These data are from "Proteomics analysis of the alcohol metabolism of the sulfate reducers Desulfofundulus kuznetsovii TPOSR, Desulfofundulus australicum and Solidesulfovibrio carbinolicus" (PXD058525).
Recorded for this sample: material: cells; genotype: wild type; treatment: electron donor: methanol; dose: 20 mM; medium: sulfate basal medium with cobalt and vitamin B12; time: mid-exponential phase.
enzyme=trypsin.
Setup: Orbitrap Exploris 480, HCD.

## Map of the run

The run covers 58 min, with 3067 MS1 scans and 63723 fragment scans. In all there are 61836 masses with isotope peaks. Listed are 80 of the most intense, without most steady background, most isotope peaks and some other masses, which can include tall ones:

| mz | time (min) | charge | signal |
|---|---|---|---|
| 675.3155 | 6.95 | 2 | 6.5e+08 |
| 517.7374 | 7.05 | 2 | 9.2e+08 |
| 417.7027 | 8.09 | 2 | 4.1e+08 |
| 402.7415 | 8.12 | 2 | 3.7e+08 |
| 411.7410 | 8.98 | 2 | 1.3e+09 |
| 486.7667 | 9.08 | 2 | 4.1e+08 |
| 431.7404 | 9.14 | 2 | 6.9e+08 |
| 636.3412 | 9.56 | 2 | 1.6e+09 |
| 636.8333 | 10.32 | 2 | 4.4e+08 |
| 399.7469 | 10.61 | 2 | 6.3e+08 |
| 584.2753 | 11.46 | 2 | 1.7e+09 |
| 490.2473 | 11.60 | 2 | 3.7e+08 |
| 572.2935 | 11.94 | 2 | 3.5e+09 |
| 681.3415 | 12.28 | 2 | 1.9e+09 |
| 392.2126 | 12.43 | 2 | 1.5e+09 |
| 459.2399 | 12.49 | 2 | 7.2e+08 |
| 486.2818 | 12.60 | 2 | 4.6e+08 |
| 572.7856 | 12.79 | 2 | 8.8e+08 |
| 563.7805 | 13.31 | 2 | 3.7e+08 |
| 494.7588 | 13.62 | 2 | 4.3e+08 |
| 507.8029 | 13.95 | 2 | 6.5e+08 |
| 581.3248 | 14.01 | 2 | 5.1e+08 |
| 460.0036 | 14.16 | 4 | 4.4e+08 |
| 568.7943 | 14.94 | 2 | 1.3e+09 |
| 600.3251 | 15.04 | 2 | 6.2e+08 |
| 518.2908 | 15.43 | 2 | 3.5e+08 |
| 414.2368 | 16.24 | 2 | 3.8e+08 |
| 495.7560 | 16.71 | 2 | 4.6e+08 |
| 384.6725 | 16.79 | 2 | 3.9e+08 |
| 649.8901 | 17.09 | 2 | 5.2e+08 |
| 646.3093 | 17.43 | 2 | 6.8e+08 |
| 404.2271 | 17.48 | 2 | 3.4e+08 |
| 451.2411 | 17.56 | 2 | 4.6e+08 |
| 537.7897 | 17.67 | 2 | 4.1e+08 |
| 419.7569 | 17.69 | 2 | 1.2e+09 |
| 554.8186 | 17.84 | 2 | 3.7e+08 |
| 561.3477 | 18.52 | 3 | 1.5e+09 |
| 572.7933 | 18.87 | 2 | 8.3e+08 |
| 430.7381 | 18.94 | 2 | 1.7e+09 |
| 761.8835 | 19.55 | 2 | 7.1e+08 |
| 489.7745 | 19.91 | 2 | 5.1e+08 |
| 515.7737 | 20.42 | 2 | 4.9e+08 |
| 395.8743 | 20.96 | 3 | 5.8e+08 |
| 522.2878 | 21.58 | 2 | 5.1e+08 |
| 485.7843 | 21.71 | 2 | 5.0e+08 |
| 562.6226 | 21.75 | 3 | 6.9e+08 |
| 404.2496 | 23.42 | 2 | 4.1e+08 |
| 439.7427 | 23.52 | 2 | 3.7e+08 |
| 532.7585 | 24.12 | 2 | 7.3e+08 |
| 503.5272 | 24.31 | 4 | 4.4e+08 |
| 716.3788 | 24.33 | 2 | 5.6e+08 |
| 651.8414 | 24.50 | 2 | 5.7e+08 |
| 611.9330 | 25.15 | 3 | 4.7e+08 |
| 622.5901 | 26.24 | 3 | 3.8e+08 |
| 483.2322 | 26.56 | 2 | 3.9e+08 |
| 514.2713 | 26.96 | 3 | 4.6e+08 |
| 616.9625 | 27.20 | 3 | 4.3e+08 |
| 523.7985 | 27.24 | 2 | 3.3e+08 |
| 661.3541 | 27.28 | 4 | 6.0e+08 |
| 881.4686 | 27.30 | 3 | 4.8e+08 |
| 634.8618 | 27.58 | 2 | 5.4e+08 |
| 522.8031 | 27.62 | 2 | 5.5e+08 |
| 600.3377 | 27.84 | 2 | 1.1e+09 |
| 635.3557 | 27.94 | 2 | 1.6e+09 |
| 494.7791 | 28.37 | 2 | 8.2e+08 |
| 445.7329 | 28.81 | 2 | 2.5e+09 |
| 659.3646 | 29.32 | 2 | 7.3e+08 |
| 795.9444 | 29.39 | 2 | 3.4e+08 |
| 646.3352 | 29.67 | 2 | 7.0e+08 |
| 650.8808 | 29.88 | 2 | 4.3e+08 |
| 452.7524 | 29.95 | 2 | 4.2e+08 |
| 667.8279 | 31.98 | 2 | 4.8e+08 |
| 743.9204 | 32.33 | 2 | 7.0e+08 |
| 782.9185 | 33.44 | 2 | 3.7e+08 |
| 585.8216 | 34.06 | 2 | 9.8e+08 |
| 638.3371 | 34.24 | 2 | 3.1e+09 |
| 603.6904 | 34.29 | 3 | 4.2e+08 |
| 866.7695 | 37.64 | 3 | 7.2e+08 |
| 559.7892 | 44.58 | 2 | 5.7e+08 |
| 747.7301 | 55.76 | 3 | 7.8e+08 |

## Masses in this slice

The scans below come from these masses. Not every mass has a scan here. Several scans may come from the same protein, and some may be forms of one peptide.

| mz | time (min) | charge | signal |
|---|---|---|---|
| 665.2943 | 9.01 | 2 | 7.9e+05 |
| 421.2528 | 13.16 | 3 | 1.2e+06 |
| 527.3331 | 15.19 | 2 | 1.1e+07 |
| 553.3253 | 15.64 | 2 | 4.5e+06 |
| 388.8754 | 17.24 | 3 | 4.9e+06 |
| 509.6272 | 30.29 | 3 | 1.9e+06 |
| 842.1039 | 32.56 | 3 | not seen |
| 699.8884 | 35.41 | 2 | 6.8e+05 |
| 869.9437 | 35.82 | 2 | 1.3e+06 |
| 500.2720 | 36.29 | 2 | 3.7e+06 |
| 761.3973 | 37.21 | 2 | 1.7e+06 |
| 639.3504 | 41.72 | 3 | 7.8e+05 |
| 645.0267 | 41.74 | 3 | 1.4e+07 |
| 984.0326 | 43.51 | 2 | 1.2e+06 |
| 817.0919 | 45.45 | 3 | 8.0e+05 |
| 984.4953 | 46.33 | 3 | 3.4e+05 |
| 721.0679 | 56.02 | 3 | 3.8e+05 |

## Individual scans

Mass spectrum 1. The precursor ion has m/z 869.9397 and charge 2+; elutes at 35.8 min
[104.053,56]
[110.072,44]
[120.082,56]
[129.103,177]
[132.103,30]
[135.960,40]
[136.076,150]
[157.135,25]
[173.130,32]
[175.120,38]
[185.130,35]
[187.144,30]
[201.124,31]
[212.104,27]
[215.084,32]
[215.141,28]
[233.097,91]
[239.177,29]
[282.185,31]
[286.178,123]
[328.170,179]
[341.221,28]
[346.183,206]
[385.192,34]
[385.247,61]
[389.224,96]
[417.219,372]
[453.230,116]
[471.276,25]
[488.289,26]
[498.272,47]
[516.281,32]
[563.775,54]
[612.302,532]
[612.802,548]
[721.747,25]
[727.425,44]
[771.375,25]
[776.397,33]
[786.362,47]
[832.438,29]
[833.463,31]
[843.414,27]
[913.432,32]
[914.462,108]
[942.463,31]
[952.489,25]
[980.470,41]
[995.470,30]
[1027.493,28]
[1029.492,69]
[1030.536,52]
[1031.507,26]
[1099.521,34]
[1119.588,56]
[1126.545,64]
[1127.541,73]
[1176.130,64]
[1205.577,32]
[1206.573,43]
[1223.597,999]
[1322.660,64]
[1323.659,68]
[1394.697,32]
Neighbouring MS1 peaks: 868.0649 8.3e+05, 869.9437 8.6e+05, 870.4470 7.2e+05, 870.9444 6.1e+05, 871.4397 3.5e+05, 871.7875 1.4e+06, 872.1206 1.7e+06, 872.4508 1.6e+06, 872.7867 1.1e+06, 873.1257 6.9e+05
Ranking:
* MTLAVPPDKFADFMR [99%]
Marked peaks:
* 1223.597 = y10
* 612.802 = y10 2+ M+1
* 612.302 = y10 2+
* 417.219 = b4
* 346.183 = b3
* 328.170 = b3-H2O
* 286.178 = TLA internal
* 453.230 = y3
* 914.462 = y7
* 389.224 = a4
* 233.097 = b2
* 1127.541 = y9 M+1
* 1029.492 = y8
* 1323.659 = y11 M+1
* 1322.660 = y11
* 1126.545 = y9
* 385.247 = TLAV internal
* 120.082 = imm. F
* 104.053 = imm. M
* 563.775 = y9 2+
* 786.362 = y6
* 1206.573 = y10-NH3
* 175.120 = y1
* 185.130 = LA internal
* 1205.577 = y10-H2O
* 215.084 = b2-H2O
* 187.144 = TL-CO internal
* 215.141 = TL internal
* 157.135 = LA-CO internal

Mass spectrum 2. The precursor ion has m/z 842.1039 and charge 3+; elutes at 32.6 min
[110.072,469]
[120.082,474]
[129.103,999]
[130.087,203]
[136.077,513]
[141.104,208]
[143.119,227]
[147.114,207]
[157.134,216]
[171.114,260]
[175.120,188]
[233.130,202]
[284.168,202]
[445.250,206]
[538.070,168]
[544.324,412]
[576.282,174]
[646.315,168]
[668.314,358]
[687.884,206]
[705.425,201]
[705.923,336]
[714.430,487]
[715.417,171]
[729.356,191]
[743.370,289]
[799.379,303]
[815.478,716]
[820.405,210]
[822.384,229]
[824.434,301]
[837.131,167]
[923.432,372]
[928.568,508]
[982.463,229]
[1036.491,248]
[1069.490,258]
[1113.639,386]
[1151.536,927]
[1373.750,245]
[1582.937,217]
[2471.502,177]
Ranking:
* VETHNSPSALDPYGGALTGIVGVNR [90%]
Marked peaks:
* 1151.536 = b11
* 815.478 = y8
* 136.077 = imm. Y
* 928.568 = y9
* 714.430 = y7
* 110.072 = imm. H
* 544.324 = y5
* 1113.639 = y12
* 923.432 = b9
* 668.314 = b6
* 171.114 = GI internal
* 1036.491 = b10
* 1373.750 = y14
* 982.463 = b20-NH3 2+
* 143.119 = GI-CO internal
* 445.250 = y4
* 175.120 = y1
* 576.282 = b11 2+

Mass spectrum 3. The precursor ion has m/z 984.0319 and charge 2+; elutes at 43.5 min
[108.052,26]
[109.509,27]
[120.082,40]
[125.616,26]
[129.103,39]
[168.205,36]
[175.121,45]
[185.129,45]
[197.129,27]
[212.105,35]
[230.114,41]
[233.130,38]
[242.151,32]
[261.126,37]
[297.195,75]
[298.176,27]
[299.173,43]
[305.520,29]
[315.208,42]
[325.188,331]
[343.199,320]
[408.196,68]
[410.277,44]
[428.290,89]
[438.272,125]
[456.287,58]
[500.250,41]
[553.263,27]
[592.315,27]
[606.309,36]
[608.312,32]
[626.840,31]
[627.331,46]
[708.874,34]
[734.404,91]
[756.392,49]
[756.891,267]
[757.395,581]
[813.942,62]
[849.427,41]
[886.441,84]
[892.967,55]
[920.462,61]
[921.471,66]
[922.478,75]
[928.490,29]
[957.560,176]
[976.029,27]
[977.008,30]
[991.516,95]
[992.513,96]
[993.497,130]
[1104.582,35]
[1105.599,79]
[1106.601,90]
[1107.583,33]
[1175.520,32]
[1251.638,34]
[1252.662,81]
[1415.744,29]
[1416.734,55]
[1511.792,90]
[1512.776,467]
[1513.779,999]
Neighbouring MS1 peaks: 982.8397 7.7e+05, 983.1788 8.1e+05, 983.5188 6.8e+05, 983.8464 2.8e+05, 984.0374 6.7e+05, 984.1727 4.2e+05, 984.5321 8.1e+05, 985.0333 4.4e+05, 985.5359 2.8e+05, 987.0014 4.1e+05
Ranking: unassigned

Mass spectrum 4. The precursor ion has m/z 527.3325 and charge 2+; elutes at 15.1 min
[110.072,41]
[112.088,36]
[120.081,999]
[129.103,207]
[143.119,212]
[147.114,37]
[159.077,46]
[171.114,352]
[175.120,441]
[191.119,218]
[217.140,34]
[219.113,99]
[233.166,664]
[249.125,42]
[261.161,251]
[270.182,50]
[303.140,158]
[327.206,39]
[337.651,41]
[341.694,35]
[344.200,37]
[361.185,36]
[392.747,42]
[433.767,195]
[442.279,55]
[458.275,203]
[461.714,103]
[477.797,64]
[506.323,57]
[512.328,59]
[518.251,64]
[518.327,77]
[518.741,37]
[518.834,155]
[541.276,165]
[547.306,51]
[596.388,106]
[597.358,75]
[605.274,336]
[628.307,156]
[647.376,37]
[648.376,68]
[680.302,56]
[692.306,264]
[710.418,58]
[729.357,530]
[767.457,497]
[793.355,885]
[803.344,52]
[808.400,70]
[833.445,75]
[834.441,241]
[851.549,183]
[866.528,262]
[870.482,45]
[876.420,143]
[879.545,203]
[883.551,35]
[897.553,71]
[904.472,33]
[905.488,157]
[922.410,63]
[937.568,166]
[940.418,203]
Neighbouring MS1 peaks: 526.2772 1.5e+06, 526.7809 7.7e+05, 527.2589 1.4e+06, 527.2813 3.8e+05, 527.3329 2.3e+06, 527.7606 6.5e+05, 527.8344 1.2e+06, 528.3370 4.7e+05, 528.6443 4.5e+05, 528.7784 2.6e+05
Ranking:
* VAVGLRPSVR [99%]
Marked peaks:
* 767.457 = y7-NH3
* 175.120 = y1
* 171.114 = b2
* 866.528 = y8-NH3
* 143.119 = a2
* 458.275 = y4
* 879.545 = b9
* 433.767 = y8-NH3 2+
* 851.549 = a9
* 937.568 = y9-NH3
* 596.388 = b6
* 518.327 = precursor-H2O 2+
* 477.797 = y9 2+
* 442.279 = y8 2+
* 270.182 = b3
* 392.747 = y7 2+
* 327.206 = b4
* 112.088 = imm. R-NH3
* 883.551 = y8
Probably co-isolated: IFTSPM(ox)GER (2+, m/z 527.26): b2 261.161, y3 361.185, y5 605.274, y6 692.306, y7 793.355, y8 940.418

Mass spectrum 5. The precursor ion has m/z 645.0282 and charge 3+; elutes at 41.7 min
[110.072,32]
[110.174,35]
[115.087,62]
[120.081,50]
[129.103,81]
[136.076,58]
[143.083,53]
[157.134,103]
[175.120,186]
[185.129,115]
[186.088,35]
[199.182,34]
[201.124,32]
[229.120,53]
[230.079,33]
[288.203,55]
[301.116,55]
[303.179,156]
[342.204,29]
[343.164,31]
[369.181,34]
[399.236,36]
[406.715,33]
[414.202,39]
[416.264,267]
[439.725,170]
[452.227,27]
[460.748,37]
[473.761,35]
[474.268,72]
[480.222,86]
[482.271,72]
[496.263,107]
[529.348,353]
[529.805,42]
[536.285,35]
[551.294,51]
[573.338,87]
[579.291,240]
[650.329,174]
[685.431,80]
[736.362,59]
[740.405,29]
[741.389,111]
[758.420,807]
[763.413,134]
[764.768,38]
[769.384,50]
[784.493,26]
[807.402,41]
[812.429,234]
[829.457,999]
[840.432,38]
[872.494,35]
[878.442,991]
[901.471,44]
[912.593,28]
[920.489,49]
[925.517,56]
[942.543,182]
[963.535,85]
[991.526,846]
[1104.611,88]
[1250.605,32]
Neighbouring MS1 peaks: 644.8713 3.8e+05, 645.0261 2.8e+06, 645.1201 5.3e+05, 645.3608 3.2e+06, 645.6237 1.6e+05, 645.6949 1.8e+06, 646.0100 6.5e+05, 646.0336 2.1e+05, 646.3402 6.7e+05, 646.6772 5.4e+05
Ranking:
* AAAEHVALDLLANDLLQR [99%]
Marked peaks:
* 829.457 = y7
* 878.442 = b9
* 991.526 = b10
* 758.420 = y6
* 529.348 = y4
* 416.264 = y3
* 579.291 = b6
* 812.429 = y7-NH3
* 175.120 = y1
* 942.543 = y8
* 650.329 = b7
* 439.725 = b9 2+
* 303.179 = y2
* 763.413 = b8
* 185.129 = AL internal
* 741.389 = y6-NH3
* 496.263 = b10 2+
* 157.134 = AL-CO internal
* 1104.611 = b11
* 480.222 = b5
* 963.535 = a10
* 115.087 = a2
* 925.517 = y8-NH3
* 301.116 = AND internal
* 143.083 = b2
* 229.120 = LD internal
* 551.294 = a6
* 414.202 = LAND internal
* 399.236 = y3-NH3
* 186.088 = AN internal
* 230.079 = ND internal
* 406.715 = y7-NH3 2+
* 110.072 = imm. H
* 201.124 = LD-CO internal
* 343.164 = b4
* 342.204 = LDL internal
* 740.405 = y6-H2O
* 452.227 = a5
Probably co-isolated: KTEELQTAYDALVADLR (3+, m/z 646.01): y2 288.203, y4 474.268, y5 573.338, y8 872.494, b8 901.471

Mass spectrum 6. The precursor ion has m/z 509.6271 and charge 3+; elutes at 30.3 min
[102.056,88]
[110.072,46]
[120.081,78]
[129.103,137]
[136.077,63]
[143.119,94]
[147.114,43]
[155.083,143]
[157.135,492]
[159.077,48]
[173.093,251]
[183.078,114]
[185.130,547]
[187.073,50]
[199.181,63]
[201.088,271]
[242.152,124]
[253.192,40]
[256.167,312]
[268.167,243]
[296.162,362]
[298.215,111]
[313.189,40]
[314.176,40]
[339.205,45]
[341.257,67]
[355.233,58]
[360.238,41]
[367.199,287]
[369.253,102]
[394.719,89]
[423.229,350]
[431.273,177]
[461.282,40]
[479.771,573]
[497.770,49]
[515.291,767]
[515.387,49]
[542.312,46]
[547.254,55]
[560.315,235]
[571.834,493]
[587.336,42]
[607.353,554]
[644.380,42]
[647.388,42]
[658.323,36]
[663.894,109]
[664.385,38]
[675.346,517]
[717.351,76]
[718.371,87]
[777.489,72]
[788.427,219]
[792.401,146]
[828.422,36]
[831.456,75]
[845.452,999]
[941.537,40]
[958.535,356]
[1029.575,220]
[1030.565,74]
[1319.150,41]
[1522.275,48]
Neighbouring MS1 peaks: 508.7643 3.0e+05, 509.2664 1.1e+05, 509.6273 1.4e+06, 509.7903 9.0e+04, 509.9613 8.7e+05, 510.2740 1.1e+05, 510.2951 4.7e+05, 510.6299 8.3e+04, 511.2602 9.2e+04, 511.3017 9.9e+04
Ranking:
* EAIALALGLDEAGRK [99%]
Marked peaks:
* 845.452 = y8
* 515.291 = y10 2+
* 479.771 = y9 2+
* 607.353 = y12 2+
* 185.130 = AI internal
* 675.346 = y6
* 571.834 = y11 2+
* 157.135 = AI-CO internal
* 296.162 = b3-H2O
* 958.535 = y9
* 423.229 = y8 2+
* 256.167 = AIA internal
* 367.199 = b4-H2O
* 201.088 = b2
* 173.093 = a2
* 560.315 = y5
* 1029.575 = y10
* 788.427 = y7
* 431.273 = y4
* 129.103 = y1-H2O
* 242.152 = ALG internal
* 183.078 = b2-H2O
* 298.215 = IAL internal
* 663.894 = y13 2+
* 369.253 = AIAL internal
* 394.719 = y7 2+
* 102.056 = a1
* 355.233 = LALG internal
* 542.312 = y5-H2O
* 147.114 = y1
* 360.238 = y3
* 314.176 = b3
* 828.422 = y8-NH3
* 658.323 = y6-NH3

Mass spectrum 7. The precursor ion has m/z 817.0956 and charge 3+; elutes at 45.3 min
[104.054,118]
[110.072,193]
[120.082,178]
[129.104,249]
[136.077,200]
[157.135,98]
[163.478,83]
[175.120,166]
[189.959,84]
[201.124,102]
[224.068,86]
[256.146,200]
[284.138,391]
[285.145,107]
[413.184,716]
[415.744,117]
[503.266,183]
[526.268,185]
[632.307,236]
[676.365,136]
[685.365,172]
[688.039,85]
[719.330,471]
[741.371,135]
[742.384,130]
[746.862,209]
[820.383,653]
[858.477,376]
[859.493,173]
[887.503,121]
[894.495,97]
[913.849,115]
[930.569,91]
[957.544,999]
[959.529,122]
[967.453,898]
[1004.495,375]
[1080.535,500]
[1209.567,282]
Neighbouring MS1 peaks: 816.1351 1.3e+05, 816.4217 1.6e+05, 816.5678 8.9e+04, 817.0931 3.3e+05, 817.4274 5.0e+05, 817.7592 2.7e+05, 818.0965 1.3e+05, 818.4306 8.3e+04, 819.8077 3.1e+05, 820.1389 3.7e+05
Ranking:
* APLKYDGLVPWEIFTSEAQER [90%]
Marked peaks:
* 957.544 = b9
* 967.453 = y8
* 413.184 = PWE internal
* 820.383 = y7
* 1080.535 = y9
* 719.330 = y6
* 284.138 = PW internal
* 858.477 = b8
* 632.307 = y5
* 746.862 = y12 2+
* 136.077 = imm. Y
* 256.146 = PW-CO internal
* 526.268 = PWEI internal
* 503.266 = y4
* 120.082 = imm. F
* 685.365 = b12 2+
* 175.120 = y1
* 676.365 = b12-H2O 2+

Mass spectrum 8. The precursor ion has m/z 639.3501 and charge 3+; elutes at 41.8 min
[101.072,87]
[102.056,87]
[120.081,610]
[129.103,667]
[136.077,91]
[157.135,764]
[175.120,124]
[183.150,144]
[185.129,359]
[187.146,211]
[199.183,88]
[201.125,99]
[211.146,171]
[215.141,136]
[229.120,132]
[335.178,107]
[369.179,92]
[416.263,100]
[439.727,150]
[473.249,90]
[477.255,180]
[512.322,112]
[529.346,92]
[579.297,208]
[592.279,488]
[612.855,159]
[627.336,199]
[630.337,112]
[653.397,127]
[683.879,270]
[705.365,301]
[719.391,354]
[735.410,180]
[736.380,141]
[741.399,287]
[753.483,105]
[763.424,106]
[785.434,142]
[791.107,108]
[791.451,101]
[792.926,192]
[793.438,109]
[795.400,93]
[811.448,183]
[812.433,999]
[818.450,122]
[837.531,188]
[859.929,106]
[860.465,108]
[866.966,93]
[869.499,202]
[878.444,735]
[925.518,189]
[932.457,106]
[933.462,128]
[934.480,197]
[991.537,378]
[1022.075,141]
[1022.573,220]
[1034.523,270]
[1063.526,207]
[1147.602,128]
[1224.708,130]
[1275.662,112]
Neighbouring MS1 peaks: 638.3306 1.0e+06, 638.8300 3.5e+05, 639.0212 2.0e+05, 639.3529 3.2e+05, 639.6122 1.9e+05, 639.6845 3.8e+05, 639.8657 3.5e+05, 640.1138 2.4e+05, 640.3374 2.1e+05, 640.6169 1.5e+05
Ranking: no peptide assigned

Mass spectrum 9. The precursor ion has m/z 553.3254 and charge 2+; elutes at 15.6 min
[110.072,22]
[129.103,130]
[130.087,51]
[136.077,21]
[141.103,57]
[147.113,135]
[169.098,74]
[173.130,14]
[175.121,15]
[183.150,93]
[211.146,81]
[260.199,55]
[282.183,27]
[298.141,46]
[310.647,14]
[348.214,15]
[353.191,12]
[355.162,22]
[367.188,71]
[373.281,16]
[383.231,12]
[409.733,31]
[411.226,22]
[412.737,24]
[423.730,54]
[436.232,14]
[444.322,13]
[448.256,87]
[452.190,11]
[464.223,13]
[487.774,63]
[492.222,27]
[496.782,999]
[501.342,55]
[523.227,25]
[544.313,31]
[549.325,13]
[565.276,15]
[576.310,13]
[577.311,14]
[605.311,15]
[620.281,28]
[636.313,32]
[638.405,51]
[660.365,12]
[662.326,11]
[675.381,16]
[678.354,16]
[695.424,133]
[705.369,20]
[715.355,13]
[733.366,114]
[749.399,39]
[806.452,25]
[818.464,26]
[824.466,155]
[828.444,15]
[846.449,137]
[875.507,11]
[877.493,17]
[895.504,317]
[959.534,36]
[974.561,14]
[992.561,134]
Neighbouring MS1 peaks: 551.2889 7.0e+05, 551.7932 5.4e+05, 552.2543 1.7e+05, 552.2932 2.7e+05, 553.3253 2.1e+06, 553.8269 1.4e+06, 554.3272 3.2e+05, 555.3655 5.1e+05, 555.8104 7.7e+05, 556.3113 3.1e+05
Ranking:
* LPAEGHGALLK [99%]
Marked peaks:
* 496.782 = y10 2+
* 895.504 = y9
* 824.466 = y8
* 846.449 = b9
* 147.113 = y1
* 992.561 = y10
* 695.424 = y7
* 129.103 = y1-H2O
* 733.366 = b8
* 183.150 = a2
* 448.256 = y9 2+
* 211.146 = b2
* 169.098 = PA internal
* 367.188 = b8 2+
* 487.774 = y10-H2O 2+
* 141.103 = PA-CO internal
* 260.199 = y2
* 501.342 = y5
* 423.730 = b9 2+
* 638.405 = y6
* 130.087 = y1-NH3
* 298.141 = PAE internal
* 959.534 = b10
* 492.222 = PAEGH internal
* 282.183 = b3
* 806.452 = y8-H2O
* 412.737 = y8 2+
* 110.072 = imm. H
* 355.162 = PAEG internal
* 411.226 = b4
* 705.369 = a8
* 877.493 = y9-H2O
* 373.281 = y3
* 605.311 = b6
* 348.214 = y7 2+
* 828.444 = b9-H2O
* 577.311 = a6
* 715.355 = b8-H2O
* 444.322 = y4
* 383.231 = a4
* 662.326 = b7

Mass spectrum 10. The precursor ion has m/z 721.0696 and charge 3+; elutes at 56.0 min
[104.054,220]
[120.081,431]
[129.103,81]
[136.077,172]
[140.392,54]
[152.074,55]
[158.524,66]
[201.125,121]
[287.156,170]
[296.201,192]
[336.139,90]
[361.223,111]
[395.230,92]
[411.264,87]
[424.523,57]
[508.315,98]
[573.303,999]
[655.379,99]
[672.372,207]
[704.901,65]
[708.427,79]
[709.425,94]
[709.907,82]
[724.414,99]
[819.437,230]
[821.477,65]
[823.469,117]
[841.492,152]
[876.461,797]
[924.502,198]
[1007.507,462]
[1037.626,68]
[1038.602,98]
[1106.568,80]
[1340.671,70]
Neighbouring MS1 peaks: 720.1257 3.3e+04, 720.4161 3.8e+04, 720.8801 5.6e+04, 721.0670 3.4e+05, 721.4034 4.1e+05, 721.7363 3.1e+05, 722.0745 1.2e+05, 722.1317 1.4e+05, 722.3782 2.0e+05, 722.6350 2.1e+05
Ranking:
* ISIPPTVLFSVMGFVPDVSR [99%]
Marked peaks:
* 573.303 = y5
* 876.461 = y8
* 1007.507 = y9
* 120.081 = imm. F
* 819.437 = y7
* 104.054 = imm. M
* 672.372 = y6
* 924.502 = y17 2+
* 296.201 = b3-H2O
* 287.156 = y5 2+
* 201.125 = b2
* 361.223 = y3
* 508.315 = b5
* 395.230 = SIPP internal
* 336.139 = MGF internal
* 411.264 = b4
* 1106.568 = y10
* 708.427 = b7
* 1340.671 = y12
* 1037.626 = b10-H2O

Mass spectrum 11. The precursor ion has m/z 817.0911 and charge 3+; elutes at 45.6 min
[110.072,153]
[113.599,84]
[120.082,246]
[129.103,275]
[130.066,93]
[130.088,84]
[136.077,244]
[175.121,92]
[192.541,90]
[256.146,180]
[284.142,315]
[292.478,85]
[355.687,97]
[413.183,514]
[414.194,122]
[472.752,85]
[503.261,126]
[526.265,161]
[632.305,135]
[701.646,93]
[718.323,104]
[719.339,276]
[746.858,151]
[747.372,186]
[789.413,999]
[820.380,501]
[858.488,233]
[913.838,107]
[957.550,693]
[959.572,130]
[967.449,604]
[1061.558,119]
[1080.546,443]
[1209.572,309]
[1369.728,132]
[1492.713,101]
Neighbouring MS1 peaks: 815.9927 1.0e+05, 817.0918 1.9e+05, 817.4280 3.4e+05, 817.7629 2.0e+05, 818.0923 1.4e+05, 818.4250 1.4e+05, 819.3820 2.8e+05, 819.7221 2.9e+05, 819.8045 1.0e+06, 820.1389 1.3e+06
Same precursor as scan 7 and at about the same time. Recurring here: scan 7's y1, y4, y5, y6, y7, y8, y9 and y12 2+.
Ranking:
* APLKYDGLVPWEIFTSEAQER [99%]
Marked peaks:
* 957.550 = b9
* 967.449 = y8
* 413.183 = PWE internal
* 820.380 = y7
* 1080.546 = y9
* 284.142 = PW internal
* 1209.572 = y10
* 719.339 = y6
* 120.082 = imm. F
* 136.077 = imm. Y
* 858.488 = b8
* 256.146 = PW-CO internal
* 746.858 = y12 2+
* 632.305 = y5
* 1369.728 = b12
* 503.261 = y4
* 1492.713 = y12
* 175.121 = y1

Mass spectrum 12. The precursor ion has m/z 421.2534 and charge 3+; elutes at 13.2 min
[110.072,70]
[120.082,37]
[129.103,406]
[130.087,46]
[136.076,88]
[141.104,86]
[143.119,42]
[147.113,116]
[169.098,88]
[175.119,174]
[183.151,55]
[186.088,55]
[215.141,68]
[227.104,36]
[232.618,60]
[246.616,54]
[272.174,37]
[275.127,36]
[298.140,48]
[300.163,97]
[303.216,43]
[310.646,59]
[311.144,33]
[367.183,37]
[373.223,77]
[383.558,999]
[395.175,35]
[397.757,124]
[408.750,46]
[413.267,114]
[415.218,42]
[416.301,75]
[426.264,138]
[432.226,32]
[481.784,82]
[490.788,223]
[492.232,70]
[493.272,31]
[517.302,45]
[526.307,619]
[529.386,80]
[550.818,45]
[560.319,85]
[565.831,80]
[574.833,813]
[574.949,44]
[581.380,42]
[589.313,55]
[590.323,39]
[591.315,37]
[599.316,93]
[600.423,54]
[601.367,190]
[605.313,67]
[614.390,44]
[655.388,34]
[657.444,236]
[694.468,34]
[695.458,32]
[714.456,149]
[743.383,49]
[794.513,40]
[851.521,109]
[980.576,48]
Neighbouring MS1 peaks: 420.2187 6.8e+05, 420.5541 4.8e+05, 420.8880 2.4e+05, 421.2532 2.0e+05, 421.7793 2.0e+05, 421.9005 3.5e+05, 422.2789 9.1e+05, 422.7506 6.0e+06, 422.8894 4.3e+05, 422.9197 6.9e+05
Relative to scan 9, the neutral mass is about 156.10 Da heavier. Shared peaks include that scan's b6 and b8 2+. Shifted by that mass: that scan's y1 to 303.216 (y2 here), y2 to 416.301 (y3 here), y3 to 529.386 (y4 here), y4 to 600.423 (y5 here), y5 to 657.444 (y6 here).
Ranking:
* LPAEGHGALLKR [99%]
Marked peaks:
* 383.558 = y11 3+
* 574.833 = y11 2+
* 526.307 = y10 2+
* 657.444 = y6
* 490.788 = y9 2+
* 175.119 = y1
* 426.264 = y8 2+
* 397.757 = y7 2+
* 851.521 = y8
* 169.098 = PA internal
* 141.104 = PA-CO internal
* 481.784 = y9-H2O 2+
* 529.386 = y4
* 565.831 = y11-H2O 2+
* 416.301 = y3
* 110.072 = imm. H
* 605.313 = b6
* 183.151 = a2
* 600.423 = y5
* 298.140 = PAE internal
* 980.576 = y9
* 517.302 = y10-H2O 2+
* 303.216 = y2
* 794.513 = y7
* 367.183 = b8 2+

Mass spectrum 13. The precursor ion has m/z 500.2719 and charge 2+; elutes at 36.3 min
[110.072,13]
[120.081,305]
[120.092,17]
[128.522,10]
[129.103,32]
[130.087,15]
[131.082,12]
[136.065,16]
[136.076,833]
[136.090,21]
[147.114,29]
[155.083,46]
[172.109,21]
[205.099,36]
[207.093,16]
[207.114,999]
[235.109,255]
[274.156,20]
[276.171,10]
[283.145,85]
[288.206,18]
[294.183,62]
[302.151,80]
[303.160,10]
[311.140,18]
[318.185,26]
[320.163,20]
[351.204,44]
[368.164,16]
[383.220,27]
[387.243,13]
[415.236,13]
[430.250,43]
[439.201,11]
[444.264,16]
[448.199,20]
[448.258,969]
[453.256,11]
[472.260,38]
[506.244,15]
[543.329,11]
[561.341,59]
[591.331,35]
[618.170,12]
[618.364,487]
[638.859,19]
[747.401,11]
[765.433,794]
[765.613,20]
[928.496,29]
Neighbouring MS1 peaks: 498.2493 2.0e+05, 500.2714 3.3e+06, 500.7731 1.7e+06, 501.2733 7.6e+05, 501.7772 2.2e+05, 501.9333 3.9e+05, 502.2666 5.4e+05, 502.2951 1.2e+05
Ranking:
* AYFGLPGFK [99%]
Marked peaks:
* 207.114 = a2
* 448.258 = y4
* 136.076 = imm. Y
* 765.433 = y7
* 618.364 = y6
* 120.081 = imm. F
* 235.109 = b2
* 283.145 = YF-CO internal
* 302.151 = PGF internal
* 294.183 = y2
* 561.341 = y5
* 155.083 = PG internal
* 351.204 = y3
* 430.250 = y4-H2O
* 205.099 = FG internal
* 129.103 = y1-H2O
* 928.496 = y8
* 147.114 = y1
* 383.220 = y7 2+
* 318.185 = FGL internal
* 311.140 = YF internal
* 368.164 = YFG internal
* 130.087 = y1-NH3
* 415.236 = FGLP internal
* 439.201 = b4
* 276.171 = y2-H2O

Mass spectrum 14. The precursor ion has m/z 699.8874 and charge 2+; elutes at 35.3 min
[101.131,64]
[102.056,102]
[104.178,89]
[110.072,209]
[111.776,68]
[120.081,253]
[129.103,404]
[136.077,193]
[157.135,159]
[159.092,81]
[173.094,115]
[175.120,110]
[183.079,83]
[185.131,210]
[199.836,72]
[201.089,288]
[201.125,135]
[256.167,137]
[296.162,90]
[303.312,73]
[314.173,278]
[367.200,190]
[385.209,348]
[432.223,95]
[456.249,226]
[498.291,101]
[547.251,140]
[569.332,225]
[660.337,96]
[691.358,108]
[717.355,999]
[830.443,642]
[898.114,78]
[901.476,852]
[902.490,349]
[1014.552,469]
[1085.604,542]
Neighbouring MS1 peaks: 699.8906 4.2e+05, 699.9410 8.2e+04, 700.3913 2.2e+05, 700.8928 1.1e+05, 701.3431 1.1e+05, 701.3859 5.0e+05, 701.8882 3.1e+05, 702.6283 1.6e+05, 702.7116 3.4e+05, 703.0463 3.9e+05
Against scan 6, this peptide measures about 128.10 Da lighter. Shared peaks include scan 6's b2 and b3. Shifted by that mass: scan 6's y5 to 432.223 (y4 here), y6 to 547.251 (y5 here), y7 to 660.337 (y6 here), y8 to 717.355 (y7 here), y9 to 830.443 (y8 here).
Ranking:
* EAIALALGLDEAGR [99%]
Marked peaks:
* 717.355 = y7
* 901.476 = y9
* 830.443 = y8
* 1085.604 = y11
* 1014.552 = y10
* 385.209 = b4
* 201.089 = b2
* 314.173 = b3
* 569.332 = b6
* 185.131 = AI internal
* 367.200 = b4-H2O
* 157.135 = AI-CO internal
* 547.251 = y5
* 256.167 = AIA internal
* 173.094 = a2
* 175.120 = y1
* 102.056 = a1
* 498.291 = b5
* 660.337 = y6
* 432.223 = y4
* 296.162 = b3-H2O
* 183.079 = b2-H2O

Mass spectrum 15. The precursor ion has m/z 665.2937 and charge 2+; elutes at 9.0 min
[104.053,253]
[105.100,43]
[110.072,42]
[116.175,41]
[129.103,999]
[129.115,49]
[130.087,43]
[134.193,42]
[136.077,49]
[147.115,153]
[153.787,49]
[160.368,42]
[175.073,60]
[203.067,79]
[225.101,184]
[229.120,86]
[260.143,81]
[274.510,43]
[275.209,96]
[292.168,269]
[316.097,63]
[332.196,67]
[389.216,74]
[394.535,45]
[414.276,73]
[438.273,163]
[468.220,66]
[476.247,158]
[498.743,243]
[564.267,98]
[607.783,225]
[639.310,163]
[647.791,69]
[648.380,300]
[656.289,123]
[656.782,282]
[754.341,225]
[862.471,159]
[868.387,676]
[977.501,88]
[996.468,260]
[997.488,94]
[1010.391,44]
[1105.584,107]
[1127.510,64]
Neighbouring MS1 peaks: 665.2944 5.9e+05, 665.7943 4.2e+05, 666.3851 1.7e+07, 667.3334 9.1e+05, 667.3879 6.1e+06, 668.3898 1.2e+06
Ranking:
* DSMKNDYSGGGAK [99%]
Marked peaks:
* 129.103 = y1-H2O
* 868.387 = y9
* 656.782 = precursor-NH3 2+
* 996.468 = y10
* 104.053 = imm. M
* 498.743 = y10 2+
* 607.783 = y12 2+
* 754.341 = y8
* 639.310 = y7
* 476.247 = y6
* 147.115 = y1
* 656.289 = precursor-H2O 2+
* 564.267 = y11 2+
* 260.143 = MK internal
* 203.067 = b2
* 389.216 = y5
* 332.196 = y4
* 1127.510 = y11
* 316.097 = b3-H2O
* 175.073 = a2
* 136.077 = imm. Y
* 130.087 = y1-NH3

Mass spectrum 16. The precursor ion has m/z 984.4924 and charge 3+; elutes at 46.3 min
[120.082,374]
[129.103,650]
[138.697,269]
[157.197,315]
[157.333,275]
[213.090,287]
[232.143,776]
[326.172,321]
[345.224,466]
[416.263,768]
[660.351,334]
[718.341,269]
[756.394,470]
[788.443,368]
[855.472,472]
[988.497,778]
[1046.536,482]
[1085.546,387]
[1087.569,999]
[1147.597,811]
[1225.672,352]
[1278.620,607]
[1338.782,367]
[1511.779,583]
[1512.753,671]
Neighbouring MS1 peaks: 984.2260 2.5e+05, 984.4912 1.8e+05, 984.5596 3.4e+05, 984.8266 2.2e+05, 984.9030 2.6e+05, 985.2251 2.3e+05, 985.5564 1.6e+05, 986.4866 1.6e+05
Ranking:
* VTGKADSTVEVPDLFNMTEEQMLALGR [90%]
Marked peaks:
* 1087.569 = b11
* 1147.597 = y10
* 988.497 = b10
* 232.143 = y2
* 416.263 = y4
* 1278.620 = y11
* 1046.536 = y9
* 345.224 = y3
* 120.082 = imm. F
* 788.443 = y7
* 326.172 = EVP internal
* 213.090 = PD internal

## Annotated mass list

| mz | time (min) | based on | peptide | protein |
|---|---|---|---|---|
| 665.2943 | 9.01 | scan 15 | DSMKNDYSGGGAK | purL |
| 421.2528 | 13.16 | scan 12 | LPAEGHGALLKR | purL |
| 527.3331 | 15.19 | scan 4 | VAVGLRPSVR | purL |
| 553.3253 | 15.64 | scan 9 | LPAEGHGALLK | purL |
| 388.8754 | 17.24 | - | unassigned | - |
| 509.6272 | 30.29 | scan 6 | EAIALALGLDEAGRK | purL |
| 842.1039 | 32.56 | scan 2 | VETHNSPSALDPYGGALTGIVGVNR | purL |
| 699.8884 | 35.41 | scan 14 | EAIALALGLDEAGR | purL |
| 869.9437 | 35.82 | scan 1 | MTLAVPPDKFADFMR | purL |
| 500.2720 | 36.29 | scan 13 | AYFGLPGFK | purL |
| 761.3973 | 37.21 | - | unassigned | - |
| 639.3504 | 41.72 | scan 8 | unassigned | - |
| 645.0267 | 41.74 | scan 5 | AAAEHVALDLLANDLLQR | purL |
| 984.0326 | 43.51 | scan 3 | unassigned | - |
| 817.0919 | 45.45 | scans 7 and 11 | APLKYDGLVPWEIFTSEAQER | purL |
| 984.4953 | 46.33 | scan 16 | VTGKADSTVEVPDLFNMTEEQMLALGR | purL |
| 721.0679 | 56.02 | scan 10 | ISIPPTVLFSVMGFVPDVSR | purL |

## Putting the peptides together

- Scans 1, 2, 4, 5, 6, 7, 9, 10, 11, 12, 13, 14, 15 and 16: 13 peptides of Phosphoribosylformylglycinamidine synthase subunit PurL (purL, A0A4P6HMW7, Solidesulfovibrio carbinolicus). These scans cover residues 5-14, 102-116, 135-152, 174-200, 216-224, 322-346, 536-571, 634-645 and 789-821 of its 997 residues.